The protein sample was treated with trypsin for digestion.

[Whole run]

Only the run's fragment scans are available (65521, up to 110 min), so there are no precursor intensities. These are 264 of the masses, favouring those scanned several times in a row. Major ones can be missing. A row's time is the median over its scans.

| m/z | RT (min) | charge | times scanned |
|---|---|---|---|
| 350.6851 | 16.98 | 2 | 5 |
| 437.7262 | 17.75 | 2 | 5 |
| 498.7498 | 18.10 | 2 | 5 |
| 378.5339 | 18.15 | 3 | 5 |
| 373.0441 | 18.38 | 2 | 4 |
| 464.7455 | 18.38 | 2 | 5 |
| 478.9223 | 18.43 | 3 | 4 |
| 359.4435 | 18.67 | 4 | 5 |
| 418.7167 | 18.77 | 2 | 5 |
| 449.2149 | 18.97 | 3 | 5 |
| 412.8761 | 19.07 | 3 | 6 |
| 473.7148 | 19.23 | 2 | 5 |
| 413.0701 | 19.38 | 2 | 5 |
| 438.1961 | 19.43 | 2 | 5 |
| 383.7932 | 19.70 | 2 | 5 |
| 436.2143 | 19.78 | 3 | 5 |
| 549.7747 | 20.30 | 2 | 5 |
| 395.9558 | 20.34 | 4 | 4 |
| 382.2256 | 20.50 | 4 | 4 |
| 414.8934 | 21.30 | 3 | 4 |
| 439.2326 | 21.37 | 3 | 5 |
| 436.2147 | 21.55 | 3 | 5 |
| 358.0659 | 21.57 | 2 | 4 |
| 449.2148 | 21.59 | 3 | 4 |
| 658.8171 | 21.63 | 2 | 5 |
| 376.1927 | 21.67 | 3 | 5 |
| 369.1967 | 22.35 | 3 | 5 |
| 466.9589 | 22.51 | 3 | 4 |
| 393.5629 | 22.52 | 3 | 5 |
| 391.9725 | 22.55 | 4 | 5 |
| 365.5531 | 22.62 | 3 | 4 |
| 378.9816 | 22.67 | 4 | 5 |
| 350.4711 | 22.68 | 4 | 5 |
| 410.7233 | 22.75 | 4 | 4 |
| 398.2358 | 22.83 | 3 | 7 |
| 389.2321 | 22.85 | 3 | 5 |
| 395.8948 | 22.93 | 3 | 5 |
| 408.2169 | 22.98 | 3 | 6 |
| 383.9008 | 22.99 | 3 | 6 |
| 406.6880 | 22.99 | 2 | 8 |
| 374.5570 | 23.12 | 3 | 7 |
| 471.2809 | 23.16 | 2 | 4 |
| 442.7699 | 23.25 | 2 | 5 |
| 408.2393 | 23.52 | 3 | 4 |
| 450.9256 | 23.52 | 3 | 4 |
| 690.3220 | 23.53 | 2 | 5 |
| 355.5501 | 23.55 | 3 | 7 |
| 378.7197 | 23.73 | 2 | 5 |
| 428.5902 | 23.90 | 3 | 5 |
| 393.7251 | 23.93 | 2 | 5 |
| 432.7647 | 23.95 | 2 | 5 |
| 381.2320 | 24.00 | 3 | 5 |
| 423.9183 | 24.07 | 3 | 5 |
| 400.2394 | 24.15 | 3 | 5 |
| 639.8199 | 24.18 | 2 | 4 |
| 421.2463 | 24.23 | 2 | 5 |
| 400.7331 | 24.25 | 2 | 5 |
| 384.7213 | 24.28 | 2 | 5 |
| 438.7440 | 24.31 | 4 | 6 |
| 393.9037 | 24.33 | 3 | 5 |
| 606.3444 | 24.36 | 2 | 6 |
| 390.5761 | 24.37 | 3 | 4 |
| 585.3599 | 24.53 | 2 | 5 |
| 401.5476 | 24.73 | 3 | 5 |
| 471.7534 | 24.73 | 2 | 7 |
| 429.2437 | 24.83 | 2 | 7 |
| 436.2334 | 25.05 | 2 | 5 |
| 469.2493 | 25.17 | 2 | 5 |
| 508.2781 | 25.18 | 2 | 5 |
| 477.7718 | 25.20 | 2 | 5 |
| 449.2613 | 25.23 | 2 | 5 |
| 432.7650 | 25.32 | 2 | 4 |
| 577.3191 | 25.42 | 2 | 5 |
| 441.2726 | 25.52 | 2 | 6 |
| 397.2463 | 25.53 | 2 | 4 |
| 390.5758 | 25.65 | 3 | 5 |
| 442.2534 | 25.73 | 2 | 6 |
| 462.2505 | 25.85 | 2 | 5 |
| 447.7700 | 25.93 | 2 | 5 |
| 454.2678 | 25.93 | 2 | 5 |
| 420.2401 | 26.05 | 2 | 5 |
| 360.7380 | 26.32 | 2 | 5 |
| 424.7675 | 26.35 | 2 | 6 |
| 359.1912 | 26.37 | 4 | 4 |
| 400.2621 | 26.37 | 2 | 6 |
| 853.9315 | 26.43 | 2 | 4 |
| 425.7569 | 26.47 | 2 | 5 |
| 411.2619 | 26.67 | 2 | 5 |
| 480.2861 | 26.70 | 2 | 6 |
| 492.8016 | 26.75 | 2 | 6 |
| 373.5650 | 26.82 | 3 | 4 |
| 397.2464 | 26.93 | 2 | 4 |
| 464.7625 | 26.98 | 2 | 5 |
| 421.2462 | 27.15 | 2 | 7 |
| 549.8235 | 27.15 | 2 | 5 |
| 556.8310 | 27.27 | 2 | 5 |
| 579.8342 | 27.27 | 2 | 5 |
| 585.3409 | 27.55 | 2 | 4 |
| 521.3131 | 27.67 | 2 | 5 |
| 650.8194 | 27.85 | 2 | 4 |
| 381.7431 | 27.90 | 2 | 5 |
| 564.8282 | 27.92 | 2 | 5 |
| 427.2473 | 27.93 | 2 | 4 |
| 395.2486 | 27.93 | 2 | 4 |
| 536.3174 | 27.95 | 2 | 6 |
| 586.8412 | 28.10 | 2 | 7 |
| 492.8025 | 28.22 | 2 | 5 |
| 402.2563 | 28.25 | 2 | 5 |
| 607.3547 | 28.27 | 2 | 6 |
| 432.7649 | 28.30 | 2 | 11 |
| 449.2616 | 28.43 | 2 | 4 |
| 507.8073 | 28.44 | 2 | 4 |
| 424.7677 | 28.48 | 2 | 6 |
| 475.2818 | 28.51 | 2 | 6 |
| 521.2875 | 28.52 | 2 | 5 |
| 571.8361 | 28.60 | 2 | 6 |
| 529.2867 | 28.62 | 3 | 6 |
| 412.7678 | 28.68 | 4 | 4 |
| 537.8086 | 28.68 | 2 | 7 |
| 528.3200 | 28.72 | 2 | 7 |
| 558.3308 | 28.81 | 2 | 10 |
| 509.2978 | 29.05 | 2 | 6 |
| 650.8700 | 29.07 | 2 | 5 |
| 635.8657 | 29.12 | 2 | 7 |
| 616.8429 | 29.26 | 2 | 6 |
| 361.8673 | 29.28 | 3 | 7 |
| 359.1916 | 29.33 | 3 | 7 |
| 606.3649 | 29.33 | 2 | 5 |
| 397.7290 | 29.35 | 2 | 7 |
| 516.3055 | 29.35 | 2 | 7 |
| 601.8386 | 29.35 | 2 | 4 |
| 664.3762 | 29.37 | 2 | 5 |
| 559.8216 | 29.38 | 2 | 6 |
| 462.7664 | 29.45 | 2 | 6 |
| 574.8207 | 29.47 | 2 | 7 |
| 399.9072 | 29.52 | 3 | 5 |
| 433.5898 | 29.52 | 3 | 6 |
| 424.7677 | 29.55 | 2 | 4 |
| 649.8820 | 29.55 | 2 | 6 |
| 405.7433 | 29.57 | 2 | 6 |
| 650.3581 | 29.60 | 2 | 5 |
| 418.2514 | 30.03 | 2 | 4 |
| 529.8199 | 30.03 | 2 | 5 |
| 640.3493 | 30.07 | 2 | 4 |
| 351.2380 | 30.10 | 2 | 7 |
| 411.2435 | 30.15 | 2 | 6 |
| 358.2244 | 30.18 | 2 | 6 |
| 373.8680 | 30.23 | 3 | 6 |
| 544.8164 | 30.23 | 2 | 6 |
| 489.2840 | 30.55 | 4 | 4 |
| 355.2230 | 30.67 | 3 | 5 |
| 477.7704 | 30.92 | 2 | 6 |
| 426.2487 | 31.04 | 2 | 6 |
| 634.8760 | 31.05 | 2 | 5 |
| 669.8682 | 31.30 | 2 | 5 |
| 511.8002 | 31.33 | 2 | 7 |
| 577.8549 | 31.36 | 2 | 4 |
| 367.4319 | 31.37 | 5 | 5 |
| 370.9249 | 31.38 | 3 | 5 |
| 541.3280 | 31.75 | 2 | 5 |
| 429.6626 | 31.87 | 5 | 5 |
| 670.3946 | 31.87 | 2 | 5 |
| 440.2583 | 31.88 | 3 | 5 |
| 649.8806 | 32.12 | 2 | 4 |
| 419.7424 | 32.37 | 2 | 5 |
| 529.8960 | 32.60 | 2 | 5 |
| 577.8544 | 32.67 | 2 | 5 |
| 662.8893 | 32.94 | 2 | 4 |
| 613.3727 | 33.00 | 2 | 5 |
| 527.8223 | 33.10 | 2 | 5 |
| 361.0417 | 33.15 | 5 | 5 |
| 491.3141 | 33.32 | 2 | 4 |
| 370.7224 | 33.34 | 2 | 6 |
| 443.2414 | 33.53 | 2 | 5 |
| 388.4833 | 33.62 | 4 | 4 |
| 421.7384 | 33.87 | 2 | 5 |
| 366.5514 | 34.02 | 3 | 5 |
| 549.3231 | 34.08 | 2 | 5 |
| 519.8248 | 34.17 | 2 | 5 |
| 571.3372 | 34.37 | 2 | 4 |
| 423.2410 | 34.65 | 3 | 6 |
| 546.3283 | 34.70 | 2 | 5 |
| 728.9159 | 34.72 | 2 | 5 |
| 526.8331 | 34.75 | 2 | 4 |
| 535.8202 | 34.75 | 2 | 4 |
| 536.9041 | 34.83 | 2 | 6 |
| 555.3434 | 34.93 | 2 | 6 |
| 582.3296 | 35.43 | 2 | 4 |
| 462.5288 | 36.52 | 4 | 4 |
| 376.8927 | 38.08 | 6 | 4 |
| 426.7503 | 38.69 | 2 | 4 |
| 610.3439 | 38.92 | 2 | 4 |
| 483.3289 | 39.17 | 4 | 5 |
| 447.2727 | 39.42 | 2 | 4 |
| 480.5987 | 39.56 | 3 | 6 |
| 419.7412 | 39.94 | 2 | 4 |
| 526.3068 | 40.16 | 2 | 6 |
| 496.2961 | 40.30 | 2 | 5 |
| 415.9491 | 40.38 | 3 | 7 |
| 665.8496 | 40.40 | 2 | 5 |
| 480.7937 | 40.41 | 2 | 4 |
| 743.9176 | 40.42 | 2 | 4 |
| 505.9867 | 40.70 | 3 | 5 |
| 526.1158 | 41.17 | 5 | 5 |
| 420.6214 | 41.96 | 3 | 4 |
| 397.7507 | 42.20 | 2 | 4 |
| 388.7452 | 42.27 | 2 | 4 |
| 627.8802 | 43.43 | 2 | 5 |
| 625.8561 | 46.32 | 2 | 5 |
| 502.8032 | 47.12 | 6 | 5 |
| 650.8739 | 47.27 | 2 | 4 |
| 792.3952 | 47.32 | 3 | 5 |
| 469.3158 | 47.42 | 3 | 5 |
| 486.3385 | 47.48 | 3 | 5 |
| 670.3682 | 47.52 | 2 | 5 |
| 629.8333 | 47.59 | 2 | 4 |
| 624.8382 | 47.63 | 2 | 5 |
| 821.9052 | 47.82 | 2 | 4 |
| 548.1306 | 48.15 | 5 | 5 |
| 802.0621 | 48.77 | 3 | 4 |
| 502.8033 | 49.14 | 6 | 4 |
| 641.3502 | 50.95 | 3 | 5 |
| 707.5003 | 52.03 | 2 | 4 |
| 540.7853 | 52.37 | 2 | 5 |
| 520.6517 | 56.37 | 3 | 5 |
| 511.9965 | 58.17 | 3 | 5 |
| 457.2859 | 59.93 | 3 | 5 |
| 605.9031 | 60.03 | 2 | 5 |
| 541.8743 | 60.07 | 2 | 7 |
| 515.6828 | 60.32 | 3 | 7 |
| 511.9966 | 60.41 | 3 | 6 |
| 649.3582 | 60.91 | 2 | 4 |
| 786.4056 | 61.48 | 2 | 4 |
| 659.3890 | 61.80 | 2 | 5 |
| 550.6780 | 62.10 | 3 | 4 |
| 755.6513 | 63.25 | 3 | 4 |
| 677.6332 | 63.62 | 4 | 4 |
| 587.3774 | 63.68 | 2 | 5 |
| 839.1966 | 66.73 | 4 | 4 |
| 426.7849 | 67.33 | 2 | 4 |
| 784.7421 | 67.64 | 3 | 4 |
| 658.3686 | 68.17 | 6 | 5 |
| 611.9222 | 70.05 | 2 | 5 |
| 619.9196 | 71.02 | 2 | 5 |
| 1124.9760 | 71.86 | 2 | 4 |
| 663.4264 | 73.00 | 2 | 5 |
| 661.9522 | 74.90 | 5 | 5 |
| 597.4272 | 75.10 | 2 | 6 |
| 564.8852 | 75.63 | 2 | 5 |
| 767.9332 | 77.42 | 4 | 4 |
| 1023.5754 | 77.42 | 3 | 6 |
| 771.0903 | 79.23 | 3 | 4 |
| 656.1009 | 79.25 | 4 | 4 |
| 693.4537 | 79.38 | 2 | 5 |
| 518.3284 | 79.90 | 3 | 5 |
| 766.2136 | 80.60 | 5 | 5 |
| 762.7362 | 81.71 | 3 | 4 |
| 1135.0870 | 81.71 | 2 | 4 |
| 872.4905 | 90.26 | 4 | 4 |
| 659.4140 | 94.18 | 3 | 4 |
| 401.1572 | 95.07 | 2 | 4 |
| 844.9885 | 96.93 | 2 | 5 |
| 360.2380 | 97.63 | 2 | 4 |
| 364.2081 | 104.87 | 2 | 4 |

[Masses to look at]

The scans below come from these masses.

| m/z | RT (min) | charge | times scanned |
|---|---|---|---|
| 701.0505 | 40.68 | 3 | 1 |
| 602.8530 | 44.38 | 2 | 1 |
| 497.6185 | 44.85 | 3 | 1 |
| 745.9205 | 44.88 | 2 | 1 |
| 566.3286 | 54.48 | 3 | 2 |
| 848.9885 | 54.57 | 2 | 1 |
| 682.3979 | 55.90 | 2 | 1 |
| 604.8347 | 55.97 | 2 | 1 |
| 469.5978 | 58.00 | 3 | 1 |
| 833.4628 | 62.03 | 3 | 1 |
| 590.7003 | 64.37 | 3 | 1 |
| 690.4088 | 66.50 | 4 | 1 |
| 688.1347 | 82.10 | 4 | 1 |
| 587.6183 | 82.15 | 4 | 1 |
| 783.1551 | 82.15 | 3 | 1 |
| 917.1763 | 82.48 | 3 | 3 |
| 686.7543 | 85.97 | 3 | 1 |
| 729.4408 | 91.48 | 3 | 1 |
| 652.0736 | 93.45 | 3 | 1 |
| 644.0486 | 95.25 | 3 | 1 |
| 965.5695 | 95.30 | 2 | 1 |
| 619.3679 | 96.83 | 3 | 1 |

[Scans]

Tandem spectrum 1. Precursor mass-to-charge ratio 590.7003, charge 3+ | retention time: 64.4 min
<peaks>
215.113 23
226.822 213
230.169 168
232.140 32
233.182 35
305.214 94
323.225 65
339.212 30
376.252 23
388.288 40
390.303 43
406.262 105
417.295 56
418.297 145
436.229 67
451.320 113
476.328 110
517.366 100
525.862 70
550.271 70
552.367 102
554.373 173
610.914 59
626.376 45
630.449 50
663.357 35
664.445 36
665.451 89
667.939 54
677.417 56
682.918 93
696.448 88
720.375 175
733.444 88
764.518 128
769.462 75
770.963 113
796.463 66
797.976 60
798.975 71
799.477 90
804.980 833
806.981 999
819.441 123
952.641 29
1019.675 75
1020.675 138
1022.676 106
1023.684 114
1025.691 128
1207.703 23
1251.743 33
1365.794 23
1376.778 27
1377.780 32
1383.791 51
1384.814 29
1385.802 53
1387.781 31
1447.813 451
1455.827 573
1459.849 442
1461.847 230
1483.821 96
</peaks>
Interpretation: (+304.21)-TIK(+304.21)VGINGFGR, 0.99
Explained peaks:
232.140: y(2)
436.229: y(4)
550.271: y(5)
663.357: y(6)
720.375: y(7)
819.441: y(8)
1251.743: y(9)
626.376: y(9)++
682.918: y(10)++
406.262: b(1)
476.328: b(3)++
525.862: b(4)++
554.373: b(5)++
610.914: b(6)++
667.939: b(7)++
696.448: b(8)++
215.113: y(2)-NH3
305.214: cleaved tag

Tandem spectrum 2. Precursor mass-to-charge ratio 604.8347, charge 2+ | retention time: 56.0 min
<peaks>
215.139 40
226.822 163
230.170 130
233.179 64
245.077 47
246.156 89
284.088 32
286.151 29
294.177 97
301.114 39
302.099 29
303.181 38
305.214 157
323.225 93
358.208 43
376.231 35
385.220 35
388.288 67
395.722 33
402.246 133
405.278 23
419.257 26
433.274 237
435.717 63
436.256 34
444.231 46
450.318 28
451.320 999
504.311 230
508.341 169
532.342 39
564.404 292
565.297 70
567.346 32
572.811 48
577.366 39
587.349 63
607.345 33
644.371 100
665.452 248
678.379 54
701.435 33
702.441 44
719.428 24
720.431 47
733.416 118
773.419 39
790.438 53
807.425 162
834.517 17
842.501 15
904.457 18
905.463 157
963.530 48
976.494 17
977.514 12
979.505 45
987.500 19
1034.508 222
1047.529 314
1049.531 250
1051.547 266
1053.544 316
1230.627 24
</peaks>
Interpretation: (+304.21)-MELEVGAR, 0.90
Explained peaks:
246.156: y(2)
303.181: y(3)
402.246: y(4)
644.371: y(6)
773.419: y(7)
436.256: b(1)
565.297: b(2)
678.379: b(3)
807.425: b(4)
286.151: y(3)-NH3
385.220: y(4)-NH3
305.214: cleaved tag

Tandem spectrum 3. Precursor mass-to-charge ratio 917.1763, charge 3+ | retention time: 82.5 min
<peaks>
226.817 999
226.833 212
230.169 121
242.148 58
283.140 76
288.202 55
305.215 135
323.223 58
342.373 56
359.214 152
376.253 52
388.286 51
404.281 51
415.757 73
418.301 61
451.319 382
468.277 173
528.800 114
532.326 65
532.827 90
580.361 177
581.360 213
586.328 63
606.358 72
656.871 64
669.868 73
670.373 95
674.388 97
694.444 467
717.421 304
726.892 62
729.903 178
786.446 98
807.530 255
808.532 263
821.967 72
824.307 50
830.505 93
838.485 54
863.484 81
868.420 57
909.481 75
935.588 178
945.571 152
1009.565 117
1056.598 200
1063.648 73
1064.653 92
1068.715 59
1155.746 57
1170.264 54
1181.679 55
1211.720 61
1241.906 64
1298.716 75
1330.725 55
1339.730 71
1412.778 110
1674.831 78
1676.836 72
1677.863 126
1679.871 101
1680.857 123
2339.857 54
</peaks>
Interpretation: (+304.21)-YLLLQQFSNPANPEIHEK(+304.21), 0.99
Explained peaks:
451.319: y(1)
580.361: y(2)
717.421: y(3)
359.214: y(3)++
830.505: y(4)
415.757: y(4)++
1056.598: y(6)
528.800: y(6)++
669.868: y(9)++
726.892: y(10)++
468.277: b(1)
581.360: b(2)
694.444: b(3)
807.530: b(4)
935.588: b(5)
1063.648: b(6)
283.140: int. NPA
305.215: cleaved tag
670.373: y(9)++ isotope
808.532: b(4) isotope
1064.653: b(6) isotope

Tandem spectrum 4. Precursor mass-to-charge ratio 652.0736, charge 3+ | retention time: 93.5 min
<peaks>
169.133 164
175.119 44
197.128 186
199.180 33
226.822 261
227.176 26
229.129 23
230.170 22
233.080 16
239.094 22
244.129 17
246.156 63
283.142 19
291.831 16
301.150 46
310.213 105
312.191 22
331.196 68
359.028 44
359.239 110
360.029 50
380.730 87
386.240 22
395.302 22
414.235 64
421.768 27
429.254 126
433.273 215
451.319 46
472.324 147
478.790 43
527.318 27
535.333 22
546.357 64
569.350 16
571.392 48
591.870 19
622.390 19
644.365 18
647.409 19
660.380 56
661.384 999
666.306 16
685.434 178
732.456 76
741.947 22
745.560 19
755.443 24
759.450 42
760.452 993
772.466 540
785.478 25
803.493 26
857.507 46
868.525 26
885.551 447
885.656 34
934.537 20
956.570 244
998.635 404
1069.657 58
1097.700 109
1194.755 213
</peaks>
Interpretation: (+304.21)-QLDVPVLLSNVLIAR, 0.99
Explained peaks:
175.119: y(1)
246.156: y(2)
359.239: y(3)
472.324: y(4)
571.392: y(5)
685.434: y(6)
772.466: y(7)
885.551: y(8)
998.635: y(9)
1097.700: y(10)
1194.755: y(11)
647.409: y(12)++
433.273: b(1)
546.357: b(2)
661.384: b(3)
760.452: b(4)
857.507: b(5)
956.570: b(6)
1069.657: b(7)
229.129: y(2)-NH3
755.443: y(7)-NH3
868.525: y(8)-NH3
732.456: a(4)
169.133: int. VP-CO
197.128: int. VP
199.180: int. LL-CO
227.176: int. LL
283.142: int. SNV-H2O
301.150: int. SNV
310.213: int. PVL
414.235: int. LSNV

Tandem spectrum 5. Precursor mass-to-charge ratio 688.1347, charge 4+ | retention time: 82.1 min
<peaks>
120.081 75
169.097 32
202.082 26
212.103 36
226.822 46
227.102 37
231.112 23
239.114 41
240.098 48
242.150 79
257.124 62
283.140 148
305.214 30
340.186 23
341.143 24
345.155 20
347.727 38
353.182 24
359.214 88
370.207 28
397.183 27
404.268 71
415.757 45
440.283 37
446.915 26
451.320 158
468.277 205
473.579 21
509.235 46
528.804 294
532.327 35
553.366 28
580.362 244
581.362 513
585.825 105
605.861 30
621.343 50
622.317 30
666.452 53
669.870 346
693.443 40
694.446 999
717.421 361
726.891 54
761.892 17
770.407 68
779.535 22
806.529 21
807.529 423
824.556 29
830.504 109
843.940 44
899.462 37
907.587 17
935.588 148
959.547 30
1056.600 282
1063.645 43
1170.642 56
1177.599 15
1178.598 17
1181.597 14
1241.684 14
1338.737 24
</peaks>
Same neutral mass as scan 3, at another charge and at about the same time. The peaks in common include that scan's y(3), y(3)++, y(4), y(4)++, y(6), y(6)++, y(9)++ and y(10)++.
Interpretation: (+304.21)-YLLLQQFSNPANPEIHEK(+304.21), 0.99
Explained peaks:
451.320: y(1)
580.362: y(2)
717.421: y(3)
359.214: y(3)++
830.504: y(4)
415.757: y(4)++
959.547: y(5)
1056.600: y(6)
528.804: y(6)++
1170.642: y(7)
585.825: y(7)++
1241.684: y(8)
621.343: y(8)++
1338.737: y(9)
669.870: y(9)++
446.915: y(9)+++
726.891: y(10)++
770.407: y(11)++
843.940: y(12)++
468.277: b(1)
581.362: b(2)
694.446: b(3)
807.529: b(4)
935.588: b(5)
1063.645: b(6)
761.892: y(11)-NH3++
899.462: y(13)-NH3++
440.283: a(1)
553.366: a(2)
666.452: a(3)
779.535: a(4)
907.587: a(5)
169.097: int. PA
202.082: int. SN
212.103: int. NP
227.102: int. PE
242.150: int. LQ
257.124: int. QQ
283.140: int. NPA
340.186: int. PEI
341.143: int. NPE
370.207: int. LQQ
397.183: int. NPAN
509.235: int. EIHE
622.317: int. PANPEI
120.081: imm(F)
305.214: cleaved tag

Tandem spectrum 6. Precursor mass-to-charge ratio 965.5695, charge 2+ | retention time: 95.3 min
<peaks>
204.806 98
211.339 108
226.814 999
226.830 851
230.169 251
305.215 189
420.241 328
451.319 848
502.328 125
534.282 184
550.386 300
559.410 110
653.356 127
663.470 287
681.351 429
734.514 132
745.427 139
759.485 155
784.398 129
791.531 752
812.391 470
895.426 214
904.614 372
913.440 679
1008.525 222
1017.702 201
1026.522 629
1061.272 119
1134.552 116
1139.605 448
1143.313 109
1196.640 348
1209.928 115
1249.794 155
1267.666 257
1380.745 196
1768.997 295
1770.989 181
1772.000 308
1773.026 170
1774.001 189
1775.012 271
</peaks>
Interpretation: (+304.21)-DNFMTLLGAIVK(+304.21), 0.99
Explained peaks:
451.319: y(1)
550.386: y(2)
663.470: y(3)
734.514: y(4)
791.531: y(5)
904.614: y(6)
1017.702: y(7)
1249.794: y(9)
420.241: b(1)
534.282: b(2)
681.351: b(3)
812.391: b(4)
913.440: b(5)
1026.522: b(6)
1139.605: b(7)
1196.640: b(8)
1267.666: b(9)
1380.745: b(10)
895.426: b(5)-H2O
653.356: a(3)
784.398: a(4)
305.215: cleaved tag

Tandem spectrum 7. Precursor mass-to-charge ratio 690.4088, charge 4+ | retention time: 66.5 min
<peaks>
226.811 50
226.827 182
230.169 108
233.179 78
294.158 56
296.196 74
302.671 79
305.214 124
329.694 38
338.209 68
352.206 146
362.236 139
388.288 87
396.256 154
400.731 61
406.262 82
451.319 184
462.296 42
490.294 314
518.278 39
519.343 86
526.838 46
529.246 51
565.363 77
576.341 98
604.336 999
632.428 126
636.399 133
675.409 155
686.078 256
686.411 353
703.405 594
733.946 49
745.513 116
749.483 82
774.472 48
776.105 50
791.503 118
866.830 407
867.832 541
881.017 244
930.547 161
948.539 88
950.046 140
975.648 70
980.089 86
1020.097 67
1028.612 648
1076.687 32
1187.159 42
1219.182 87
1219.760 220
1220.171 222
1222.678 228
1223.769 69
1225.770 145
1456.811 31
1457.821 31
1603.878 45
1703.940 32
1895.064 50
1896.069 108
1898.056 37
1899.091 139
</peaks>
Interpretation: (+304.21)-GQNVPVVFFNK(+304.21)EPSRK(+304.21), 0.99
Explained peaks:
451.319: y(1)
791.503: y(4)
396.256: y(4)++
733.946: y(7)++
881.017: y(9)++
930.547: y(10)++
980.089: y(11)++
1028.612: y(12)++
686.078: y(12)+++
362.236: b(1)
490.294: b(2)
604.336: b(3)
703.405: b(4)
774.472: y(4)-NH3
1020.097: y(12)-NH3++
462.296: a(2)
576.341: a(3)
675.409: a(4)
296.196: int. VPV
305.214: cleaved tag
686.411: y(12)+++ isotope
Probable co-eluting peptide: (+304.21)-TILLANK(+304.21) (2+), giving b(2) 519.343, y(2) 565.363, b(3) 632.428, y(3) 636.399, b(4) 745.513, y(4) 749.483, y(6) 975.648

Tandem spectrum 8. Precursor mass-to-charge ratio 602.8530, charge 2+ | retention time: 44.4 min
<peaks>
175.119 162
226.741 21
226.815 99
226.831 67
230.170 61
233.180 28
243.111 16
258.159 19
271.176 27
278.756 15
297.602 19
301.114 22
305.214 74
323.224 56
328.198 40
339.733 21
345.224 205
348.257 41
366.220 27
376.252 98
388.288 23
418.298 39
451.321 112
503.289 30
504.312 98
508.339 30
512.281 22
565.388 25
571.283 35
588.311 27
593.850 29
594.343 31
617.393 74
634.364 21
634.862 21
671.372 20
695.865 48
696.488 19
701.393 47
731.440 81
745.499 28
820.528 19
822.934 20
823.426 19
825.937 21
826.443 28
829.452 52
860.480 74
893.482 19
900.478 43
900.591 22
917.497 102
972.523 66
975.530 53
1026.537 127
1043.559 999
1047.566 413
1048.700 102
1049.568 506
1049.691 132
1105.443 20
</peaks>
Interpretation: (+304.21)-AQLNEGLR, 0.99
Explained peaks:
175.119: y(1)
345.224: y(3)
588.311: y(5)
701.393: y(6)
829.452: y(7)
376.252: b(1)
504.312: b(2)
617.393: b(3)
731.440: b(4)
860.480: b(5)
917.497: b(6)
271.176: y(2)-NH3
328.198: y(3)-NH3
571.283: y(5)-NH3
900.478: b(6)-NH3
348.257: a(1)
593.850: precursor-H2O++
594.343: precursor-NH3++
301.114: int. NEG
305.214: cleaved tag

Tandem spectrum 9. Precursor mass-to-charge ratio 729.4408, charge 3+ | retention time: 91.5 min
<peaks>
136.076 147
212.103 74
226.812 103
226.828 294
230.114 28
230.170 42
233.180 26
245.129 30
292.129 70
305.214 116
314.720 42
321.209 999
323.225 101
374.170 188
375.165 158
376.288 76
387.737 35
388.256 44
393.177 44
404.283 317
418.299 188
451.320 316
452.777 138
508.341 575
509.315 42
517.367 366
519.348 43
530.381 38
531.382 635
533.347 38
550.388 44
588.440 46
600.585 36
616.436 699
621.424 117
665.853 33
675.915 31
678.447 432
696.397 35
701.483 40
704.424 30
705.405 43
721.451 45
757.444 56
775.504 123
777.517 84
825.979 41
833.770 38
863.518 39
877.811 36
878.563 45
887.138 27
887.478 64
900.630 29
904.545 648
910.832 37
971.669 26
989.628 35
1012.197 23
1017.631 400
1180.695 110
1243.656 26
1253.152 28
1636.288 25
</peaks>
Interpretation: (+304.21)-IIPFEIYQTVGIGK(+304.21), 0.99
Explained peaks:
451.320: y(1)
508.341: y(2)
621.424: y(3)
678.447: y(4)
777.517: y(5)
878.563: y(6)
418.299: b(1)
531.382: b(2)
775.504: b(4)
904.545: b(5)
1017.631: b(6)
1180.695: b(7)
212.103: int. QT-H2O
230.114: int. QT
245.129: int. PF
292.129: int. YQ
374.170: int. PFE
375.165: int. YQT-H2O
393.177: int. YQT
136.076: imm(Y)
305.214: cleaved tag

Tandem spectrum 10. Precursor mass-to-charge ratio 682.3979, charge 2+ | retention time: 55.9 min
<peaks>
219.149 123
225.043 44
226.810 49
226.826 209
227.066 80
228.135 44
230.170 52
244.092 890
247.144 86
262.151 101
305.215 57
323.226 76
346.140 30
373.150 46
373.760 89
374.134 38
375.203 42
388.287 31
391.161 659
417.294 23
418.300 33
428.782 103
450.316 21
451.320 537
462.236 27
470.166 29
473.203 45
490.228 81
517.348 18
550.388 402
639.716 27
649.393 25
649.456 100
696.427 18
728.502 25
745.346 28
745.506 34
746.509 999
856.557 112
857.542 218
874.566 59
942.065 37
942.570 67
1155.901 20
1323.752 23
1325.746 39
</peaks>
Interpretation: DQFVQPVVK(+304.21), 0.99
Explained peaks:
451.320: y(1)
550.388: y(2)
649.456: y(3)
746.509: y(4)
373.760: y(4)++
874.566: y(5)
244.092: b(2)
391.161: b(3)
490.228: b(4)
728.502: y(4)-H2O
857.542: y(5)-NH3
227.066: b(2)-NH3
373.150: b(3)-H2O
374.134: b(3)-NH3
473.203: b(4)-NH3
462.236: a(4)
219.149: int. FV-CO
228.135: int. VQ
247.144: int. FV
375.203: int. QFV
305.215: cleaved tag

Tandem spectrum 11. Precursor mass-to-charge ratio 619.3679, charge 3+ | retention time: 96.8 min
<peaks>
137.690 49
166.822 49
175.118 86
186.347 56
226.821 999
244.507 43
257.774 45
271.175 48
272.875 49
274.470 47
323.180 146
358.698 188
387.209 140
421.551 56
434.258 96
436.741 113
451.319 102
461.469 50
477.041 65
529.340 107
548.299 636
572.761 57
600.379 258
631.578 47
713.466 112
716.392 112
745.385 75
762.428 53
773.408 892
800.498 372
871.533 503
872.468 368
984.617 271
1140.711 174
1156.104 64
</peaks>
Interpretation: (+304.21)-ENPAGVIASLAQILR, 0.99
Explained peaks:
175.118: y(1)
529.340: y(4)
600.379: y(5)
713.466: y(6)
800.498: y(7)
871.533: y(8)
984.617: y(9)
1140.711: y(11)
434.258: b(1)
548.299: b(2)
716.392: b(4)
773.408: b(5)
872.468: b(6)
271.175: y(2)-NH3

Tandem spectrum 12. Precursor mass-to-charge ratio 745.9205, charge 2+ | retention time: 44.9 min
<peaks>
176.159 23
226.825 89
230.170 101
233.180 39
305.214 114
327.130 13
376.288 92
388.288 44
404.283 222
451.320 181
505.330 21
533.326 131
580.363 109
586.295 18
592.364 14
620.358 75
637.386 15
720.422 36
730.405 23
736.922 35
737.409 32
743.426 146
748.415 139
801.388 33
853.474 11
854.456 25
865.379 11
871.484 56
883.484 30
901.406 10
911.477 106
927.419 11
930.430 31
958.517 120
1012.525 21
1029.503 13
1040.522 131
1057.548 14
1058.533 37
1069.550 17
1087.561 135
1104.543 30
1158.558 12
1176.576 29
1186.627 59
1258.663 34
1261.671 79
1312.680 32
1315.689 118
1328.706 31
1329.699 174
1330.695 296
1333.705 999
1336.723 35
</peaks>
Interpretation: (+304.21)-VESQYEK(+304.21), 0.99
Explained peaks:
451.320: y(1)
580.363: y(2)
743.426: y(3)
871.484: y(4)
958.517: y(5)
1087.561: y(6)
404.283: b(1)
533.326: b(2)
620.358: b(3)
748.415: b(4)
911.477: b(5)
1040.522: b(6)
853.474: y(4)-H2O
854.456: y(4)-NH3
1069.550: y(6)-H2O
730.405: b(4)-H2O
376.288: a(1)
505.330: a(2)
592.364: a(3)
720.422: a(4)
883.484: a(5)
1012.525: a(6)
736.922: precursor-H2O++
737.409: precursor-NH3++
305.214: cleaved tag

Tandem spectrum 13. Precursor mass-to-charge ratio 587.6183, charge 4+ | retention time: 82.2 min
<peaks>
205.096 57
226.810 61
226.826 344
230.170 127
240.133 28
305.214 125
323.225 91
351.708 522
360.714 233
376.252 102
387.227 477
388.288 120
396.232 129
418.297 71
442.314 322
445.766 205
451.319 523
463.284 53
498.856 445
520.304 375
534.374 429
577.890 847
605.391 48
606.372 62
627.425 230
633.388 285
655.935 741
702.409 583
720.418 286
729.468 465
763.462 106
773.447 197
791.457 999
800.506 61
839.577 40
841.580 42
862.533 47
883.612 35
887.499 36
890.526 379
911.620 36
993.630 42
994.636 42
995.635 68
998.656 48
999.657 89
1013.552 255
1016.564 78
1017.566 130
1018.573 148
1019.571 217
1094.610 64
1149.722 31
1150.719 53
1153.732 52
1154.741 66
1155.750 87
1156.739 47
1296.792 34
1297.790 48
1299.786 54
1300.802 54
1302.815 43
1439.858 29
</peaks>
Interpretation: (+304.21)-ASGLSAVFGVSALK(+304.21)K(+304.21), 0.99
Explained peaks:
451.319: y(1)
442.314: y(2)++
498.856: y(3)++
534.374: y(4)++
577.890: y(5)++
627.425: y(6)++
655.935: y(7)++
729.468: y(8)++
376.252: b(1)
463.284: b(2)
520.304: b(3)
633.388: b(4)
720.418: b(5)
791.457: b(6)
890.526: b(7)
1094.610: b(9)
702.409: b(5)-H2O
773.447: b(6)-H2O
605.391: a(4)
763.462: a(6)
862.533: a(7)
205.096: int. FG
305.214: cleaved tag

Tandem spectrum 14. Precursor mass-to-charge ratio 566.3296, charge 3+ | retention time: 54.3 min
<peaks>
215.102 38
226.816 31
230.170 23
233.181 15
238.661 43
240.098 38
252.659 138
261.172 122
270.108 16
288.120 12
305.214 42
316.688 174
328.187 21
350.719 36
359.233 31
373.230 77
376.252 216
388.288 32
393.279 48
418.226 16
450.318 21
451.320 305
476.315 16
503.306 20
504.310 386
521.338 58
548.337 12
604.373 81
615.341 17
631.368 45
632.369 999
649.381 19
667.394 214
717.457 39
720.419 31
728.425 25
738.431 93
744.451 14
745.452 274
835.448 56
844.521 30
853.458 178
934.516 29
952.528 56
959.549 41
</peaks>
Interpretation: (+304.21)-AQQIVDATDK(+304.21), 0.99
Explained peaks:
451.320: y(1)
667.394: y(3)
738.431: y(4)
853.458: y(5)
952.528: y(6)
376.252: b(1)
504.310: b(2)
632.369: b(3)
745.452: b(4)
844.521: b(5)
959.549: b(6)
548.337: y(2)-H2O
649.381: y(3)-H2O
720.419: y(4)-H2O
835.448: y(5)-H2O
418.226: y(5)-H2O++
934.516: y(6)-H2O
615.341: b(3)-NH3
728.425: b(4)-NH3
476.315: a(2)
604.373: a(3)
717.457: a(4)
215.102: int. VD
270.108: int. DAT-H2O
288.120: int. DAT
328.187: int. IVD
305.214: cleaved tag

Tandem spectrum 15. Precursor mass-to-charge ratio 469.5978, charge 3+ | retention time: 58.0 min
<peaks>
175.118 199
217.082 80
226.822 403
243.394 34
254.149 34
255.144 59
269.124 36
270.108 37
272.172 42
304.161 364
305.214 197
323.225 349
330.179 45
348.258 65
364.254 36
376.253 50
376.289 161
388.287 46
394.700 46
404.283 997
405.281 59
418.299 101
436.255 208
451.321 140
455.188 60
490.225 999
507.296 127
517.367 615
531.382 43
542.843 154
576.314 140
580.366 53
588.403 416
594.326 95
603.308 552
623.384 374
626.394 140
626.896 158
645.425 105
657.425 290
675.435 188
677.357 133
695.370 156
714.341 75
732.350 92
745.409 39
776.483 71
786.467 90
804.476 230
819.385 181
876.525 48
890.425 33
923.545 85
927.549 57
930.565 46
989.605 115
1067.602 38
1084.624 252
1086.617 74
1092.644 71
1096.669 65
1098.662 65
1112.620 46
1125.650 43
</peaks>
Interpretation: (+304.21)-VIASELGEER, 0.99
Explained peaks:
175.118: y(1)
304.161: y(2)
490.225: y(4)
603.308: y(5)
732.350: y(6)
819.385: y(7)
890.425: y(8)
404.283: b(1)
517.367: b(2)
588.403: b(3)
675.435: b(4)
804.476: b(5)
714.341: y(6)-H2O
657.425: b(4)-H2O
786.467: b(5)-H2O
376.289: a(1)
776.483: a(5)
217.082: int. SE
305.214: cleaved tag

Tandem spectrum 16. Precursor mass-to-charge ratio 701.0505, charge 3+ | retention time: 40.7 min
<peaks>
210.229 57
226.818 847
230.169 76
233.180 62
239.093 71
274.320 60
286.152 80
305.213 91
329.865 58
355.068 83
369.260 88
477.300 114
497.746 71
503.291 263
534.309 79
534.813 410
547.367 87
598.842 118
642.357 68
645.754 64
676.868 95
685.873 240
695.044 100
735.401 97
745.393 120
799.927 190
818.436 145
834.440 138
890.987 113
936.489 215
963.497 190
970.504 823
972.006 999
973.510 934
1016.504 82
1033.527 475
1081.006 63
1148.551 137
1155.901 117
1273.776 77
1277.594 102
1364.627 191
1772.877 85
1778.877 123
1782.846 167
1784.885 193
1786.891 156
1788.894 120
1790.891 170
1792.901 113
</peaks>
Interpretation: (+304.21)-K(+304.21)SEDQSSVESLQR, 0.99
Explained peaks:
503.291: y(4)
818.436: y(7)
1033.527: y(9)
1148.551: y(10)
1277.594: y(11)
1364.627: y(12)
369.260: b(1)++
477.300: b(3)++
534.813: b(4)++
598.842: b(5)++
642.357: b(6)++
685.873: b(7)++
735.401: b(8)++
799.927: b(9)++
286.152: y(2)-NH3
1016.504: y(9)-NH3
676.868: b(7)-H2O++
834.440: b(10)-H2O++
890.987: b(11)-H2O++
695.044: precursor-H2O+++
305.213: cleaved tag

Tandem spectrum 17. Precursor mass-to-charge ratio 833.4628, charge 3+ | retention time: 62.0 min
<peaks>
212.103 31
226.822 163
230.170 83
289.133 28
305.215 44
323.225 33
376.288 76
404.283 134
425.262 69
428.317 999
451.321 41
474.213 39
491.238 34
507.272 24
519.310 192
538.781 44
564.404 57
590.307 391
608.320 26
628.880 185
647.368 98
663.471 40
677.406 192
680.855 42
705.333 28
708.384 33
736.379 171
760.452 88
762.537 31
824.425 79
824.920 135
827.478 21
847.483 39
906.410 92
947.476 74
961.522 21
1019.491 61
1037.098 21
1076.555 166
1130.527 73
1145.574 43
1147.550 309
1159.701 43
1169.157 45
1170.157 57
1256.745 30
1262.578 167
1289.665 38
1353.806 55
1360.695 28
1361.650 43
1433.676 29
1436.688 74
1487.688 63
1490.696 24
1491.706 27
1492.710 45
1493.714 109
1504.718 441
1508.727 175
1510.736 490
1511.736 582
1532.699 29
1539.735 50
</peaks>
Interpretation: (+304.21)-SDTQPNPTPPPNADVVLK(+304.21), 0.99
Explained peaks:
451.321: y(1)
564.404: y(2)
663.471: y(3)
762.537: y(4)
1159.701: y(8)
1256.745: y(9)
628.880: y(9)++
1353.806: y(10)
677.406: y(10)++
507.272: b(2)
608.320: b(3)
736.379: b(4)
947.476: b(6)
1145.574: b(8)
590.307: b(3)-H2O
708.384: a(4)
305.215: cleaved tag
Probable co-eluting peptide: (+304.21)-VDQLSNDVNAMR (2+), giving y(4) 491.238, b(2) 519.310, b(3) 647.368, y(6) 705.333, b(4) 760.452, b(5) 847.483, y(8) 906.410, b(6) 961.522, y(9) 1019.491, b(7) 1076.555, y(10) 1147.550, y(11) 1262.578, b(9) 1289.665, b(10) 1360.695

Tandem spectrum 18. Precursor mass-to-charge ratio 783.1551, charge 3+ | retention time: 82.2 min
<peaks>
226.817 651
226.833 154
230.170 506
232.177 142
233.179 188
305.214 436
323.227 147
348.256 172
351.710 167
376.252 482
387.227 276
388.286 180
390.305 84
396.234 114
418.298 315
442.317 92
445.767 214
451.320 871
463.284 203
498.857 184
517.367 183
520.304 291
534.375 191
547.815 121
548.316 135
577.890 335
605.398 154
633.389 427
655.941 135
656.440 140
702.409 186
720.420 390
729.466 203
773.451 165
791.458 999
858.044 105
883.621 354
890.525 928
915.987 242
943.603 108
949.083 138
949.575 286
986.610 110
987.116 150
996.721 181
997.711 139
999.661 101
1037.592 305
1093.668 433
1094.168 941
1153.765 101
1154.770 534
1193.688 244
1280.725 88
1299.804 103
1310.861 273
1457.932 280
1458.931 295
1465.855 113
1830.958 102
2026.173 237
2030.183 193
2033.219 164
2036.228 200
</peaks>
Same neutral mass as scan 13, in a different charge state and at about the same time. Recurring here: scan 13's b(7), y(1), y(2)++, y(3)++, y(4)++, y(5)++, y(7)++ and y(8)++.
Interpretation: (+304.21)-ASGLSAVFGVSALK(+304.21)K(+304.21), 0.99
Explained peaks:
451.320: y(1)
883.621: y(2)
442.317: y(2)++
498.857: y(3)++
534.375: y(4)++
1154.770: y(5)
577.890: y(5)++
1310.861: y(7)
655.941: y(7)++
1457.932: y(8)
729.466: y(8)++
858.044: y(11)++
986.610: y(14)++
376.252: b(1)
463.284: b(2)
520.304: b(3)
633.389: b(4)
720.420: b(5)
791.458: b(6)
890.525: b(7)
1037.592: b(8)
1193.688: b(10)
1280.725: b(11)
949.083: b(14)++
702.409: b(5)-H2O
773.451: b(6)-H2O
348.256: a(1)
605.398: a(4)
305.214: cleaved tag
656.440: y(7)++ isotope
987.116: y(14)++ isotope
1458.931: y(8) isotope

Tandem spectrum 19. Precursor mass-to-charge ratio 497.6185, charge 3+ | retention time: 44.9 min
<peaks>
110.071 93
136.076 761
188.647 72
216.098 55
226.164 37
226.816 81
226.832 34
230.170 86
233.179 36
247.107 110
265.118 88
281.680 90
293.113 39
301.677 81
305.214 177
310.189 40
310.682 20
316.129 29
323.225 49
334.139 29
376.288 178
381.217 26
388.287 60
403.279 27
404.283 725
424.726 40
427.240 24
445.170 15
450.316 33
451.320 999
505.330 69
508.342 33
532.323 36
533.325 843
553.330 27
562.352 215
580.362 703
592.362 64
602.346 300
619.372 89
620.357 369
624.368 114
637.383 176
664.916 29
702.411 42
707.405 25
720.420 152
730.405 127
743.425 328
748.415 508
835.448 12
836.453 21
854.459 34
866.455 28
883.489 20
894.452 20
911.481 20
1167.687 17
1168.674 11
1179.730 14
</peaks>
Same neutral mass as scan 12, at another charge and at about the same time. Recurring here: scan 12's b(1), b(2), b(3), b(4), b(5), y(1), y(2) and y(3).
Interpretation: (+304.21)-VESQYEK(+304.21), 0.95
Explained peaks:
451.320: y(1)
226.164: y(1)++
580.362: y(2)
743.425: y(3)
404.283: b(1)
533.325: b(2)
620.357: b(3)
748.415: b(4)
911.481: b(5)
562.352: y(2)-H2O
281.680: y(2)-H2O++
854.459: y(4)-NH3
427.240: y(4)-H2O++
602.346: b(3)-H2O
730.405: b(4)-H2O
894.452: b(5)-NH3
376.288: a(1)
505.330: a(2)
592.362: a(3)
720.420: a(4)
883.489: a(5)
216.098: int. SQ
265.118: int. YE-CO
293.113: int. YE
136.076: imm(Y)
305.214: cleaved tag

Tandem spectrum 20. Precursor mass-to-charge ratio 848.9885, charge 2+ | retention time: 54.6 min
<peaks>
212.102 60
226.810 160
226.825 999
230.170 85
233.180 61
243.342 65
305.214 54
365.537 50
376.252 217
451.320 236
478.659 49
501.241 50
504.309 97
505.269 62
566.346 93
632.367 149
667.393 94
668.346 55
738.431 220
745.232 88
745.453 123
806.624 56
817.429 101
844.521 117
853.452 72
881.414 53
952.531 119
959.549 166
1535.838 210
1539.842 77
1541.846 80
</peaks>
The same neutral mass as scan 14, at another charge and at about the same time. Shared peaks include scan 14's b(4), b(5), b(6), y(1), y(3), y(4), y(5) and y(6).
Interpretation: (+304.21)-AQQIVDATDK(+304.21), 0.99
Explained peaks:
451.320: y(1)
566.346: y(2)
667.393: y(3)
738.431: y(4)
853.452: y(5)
952.531: y(6)
376.252: b(1)
504.309: b(2)
632.367: b(3)
745.453: b(4)
844.521: b(5)
959.549: b(6)
305.214: cleaved tag

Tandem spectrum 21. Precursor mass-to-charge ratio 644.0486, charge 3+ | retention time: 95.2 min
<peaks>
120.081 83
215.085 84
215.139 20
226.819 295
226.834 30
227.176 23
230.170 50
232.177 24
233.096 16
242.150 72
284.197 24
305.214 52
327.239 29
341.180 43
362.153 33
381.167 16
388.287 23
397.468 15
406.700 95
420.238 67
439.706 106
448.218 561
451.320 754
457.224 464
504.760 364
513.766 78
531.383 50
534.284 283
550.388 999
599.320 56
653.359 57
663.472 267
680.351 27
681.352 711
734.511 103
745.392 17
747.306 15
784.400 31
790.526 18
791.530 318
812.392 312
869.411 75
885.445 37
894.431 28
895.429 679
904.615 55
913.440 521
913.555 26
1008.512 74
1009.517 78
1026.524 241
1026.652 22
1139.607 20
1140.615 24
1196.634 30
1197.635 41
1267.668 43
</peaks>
The same neutral mass as scan 6, at another charge and at about the same time. The peaks in common include that scan's b(8), b(9), y(1), y(2), y(3), y(4), y(5) and y(6).
Interpretation: (+304.21)-DNFMTLLGAIVK(+304.21), 0.99
Explained peaks:
451.320: y(1)
550.388: y(2)
663.472: y(3)
734.511: y(4)
791.530: y(5)
904.615: y(6)
420.238: b(1)
534.284: b(2)
681.352: b(3)
812.392: b(4)
913.440: b(5)
1026.524: b(6)
1139.607: b(7)
1196.634: b(8)
1267.668: b(9)
895.429: b(5)-H2O
1008.512: b(6)-H2O
653.359: a(3)
784.400: a(4)
885.445: a(5)
215.085: int. MT-H2O
215.139: int. TL
227.176: int. LL
233.096: int. MT
242.150: int. LGA
284.197: int. LLG
120.081: imm(F)
305.214: cleaved tag
1009.517: b(6)-H2O isotope
1140.615: b(7) isotope
1197.635: b(8) isotope

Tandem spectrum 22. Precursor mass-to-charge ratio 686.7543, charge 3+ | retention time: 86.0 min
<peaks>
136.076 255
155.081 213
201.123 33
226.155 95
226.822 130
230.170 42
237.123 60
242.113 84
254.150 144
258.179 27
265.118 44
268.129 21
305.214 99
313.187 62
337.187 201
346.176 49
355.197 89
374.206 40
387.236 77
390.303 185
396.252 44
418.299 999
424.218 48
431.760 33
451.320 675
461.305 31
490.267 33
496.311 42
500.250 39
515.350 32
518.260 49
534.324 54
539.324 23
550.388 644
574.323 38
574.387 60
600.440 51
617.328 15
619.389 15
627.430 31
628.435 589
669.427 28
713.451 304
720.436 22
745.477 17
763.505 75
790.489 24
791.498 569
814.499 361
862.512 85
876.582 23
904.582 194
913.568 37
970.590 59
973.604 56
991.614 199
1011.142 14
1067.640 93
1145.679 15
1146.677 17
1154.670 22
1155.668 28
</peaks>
Interpretation: (+304.21)-IPLYISPGVTYVK(+304.21), 0.99
Explained peaks:
451.320: y(1)
550.388: y(2)
713.451: y(3)
814.499: y(4)
913.568: y(5)
970.590: y(6)
1067.640: y(7)
534.324: y(7)++
1154.670: y(8)
418.299: b(1)
515.350: b(2)
628.435: b(3)
791.498: b(4)
904.582: b(5)
991.614: b(6)
1145.679: b(8)
973.604: b(6)-H2O
390.303: a(1)
600.440: a(3)
763.505: a(4)
876.582: a(5)
155.081: int. PG
201.123: int. IS
237.123: int. TY-CO
242.113: int. SPG
254.150: int. PGV
265.118: int. TY
355.197: int. ISPG
374.206: int. PLY
518.260: int. PGVTY
574.323: int. PLYIS
617.328: int. PGVTYV
136.076: imm(Y)
305.214: cleaved tag
1146.677: b(8) isotope
1155.668: y(8) isotope

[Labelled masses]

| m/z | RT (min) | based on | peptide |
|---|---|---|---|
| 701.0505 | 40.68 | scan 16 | (+304.21)-K(+304.21)SEDQSSVESLQR |
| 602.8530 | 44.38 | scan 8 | (+304.21)-AQLNEGLR |
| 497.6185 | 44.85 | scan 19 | (+304.21)-VESQYEK(+304.21) |
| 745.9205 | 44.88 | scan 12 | (+304.21)-VESQYEK(+304.21) |
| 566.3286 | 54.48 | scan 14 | (+304.21)-AQQIVDATDK(+304.21) |
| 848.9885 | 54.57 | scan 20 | (+304.21)-AQQIVDATDK(+304.21) |
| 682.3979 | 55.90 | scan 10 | DQFVQPVVK(+304.21) |
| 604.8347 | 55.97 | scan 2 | (+304.21)-MELEVGAR |
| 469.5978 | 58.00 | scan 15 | (+304.21)-VIASELGEER |
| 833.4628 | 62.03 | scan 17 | (+304.21)-SDTQPNPTPPPNADVVLK(+304.21) |
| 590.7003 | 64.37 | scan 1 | (+304.21)-TIK(+304.21)VGINGFGR |
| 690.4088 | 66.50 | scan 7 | (+304.21)-GQNVPVVFFNK(+304.21)EPSRK(+304.21) |
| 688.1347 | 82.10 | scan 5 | (+304.21)-YLLLQQFSNPANPEIHEK(+304.21) |
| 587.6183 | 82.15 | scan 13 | (+304.21)-ASGLSAVFGVSALK(+304.21)K(+304.21) |
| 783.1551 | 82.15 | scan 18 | (+304.21)-ASGLSAVFGVSALK(+304.21)K(+304.21) |
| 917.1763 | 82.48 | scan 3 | (+304.21)-YLLLQQFSNPANPEIHEK(+304.21) |
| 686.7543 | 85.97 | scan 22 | (+304.21)-IPLYISPGVTYVK(+304.21) |
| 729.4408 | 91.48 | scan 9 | (+304.21)-IIPFEIYQTVGIGK(+304.21) |
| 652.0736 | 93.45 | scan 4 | (+304.21)-QLDVPVLLSNVLIAR |
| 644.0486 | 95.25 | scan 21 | (+304.21)-DNFMTLLGAIVK(+304.21) |
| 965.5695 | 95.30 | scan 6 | (+304.21)-DNFMTLLGAIVK(+304.21) |
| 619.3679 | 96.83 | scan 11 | (+304.21)-ENPAGVIASLAQILR |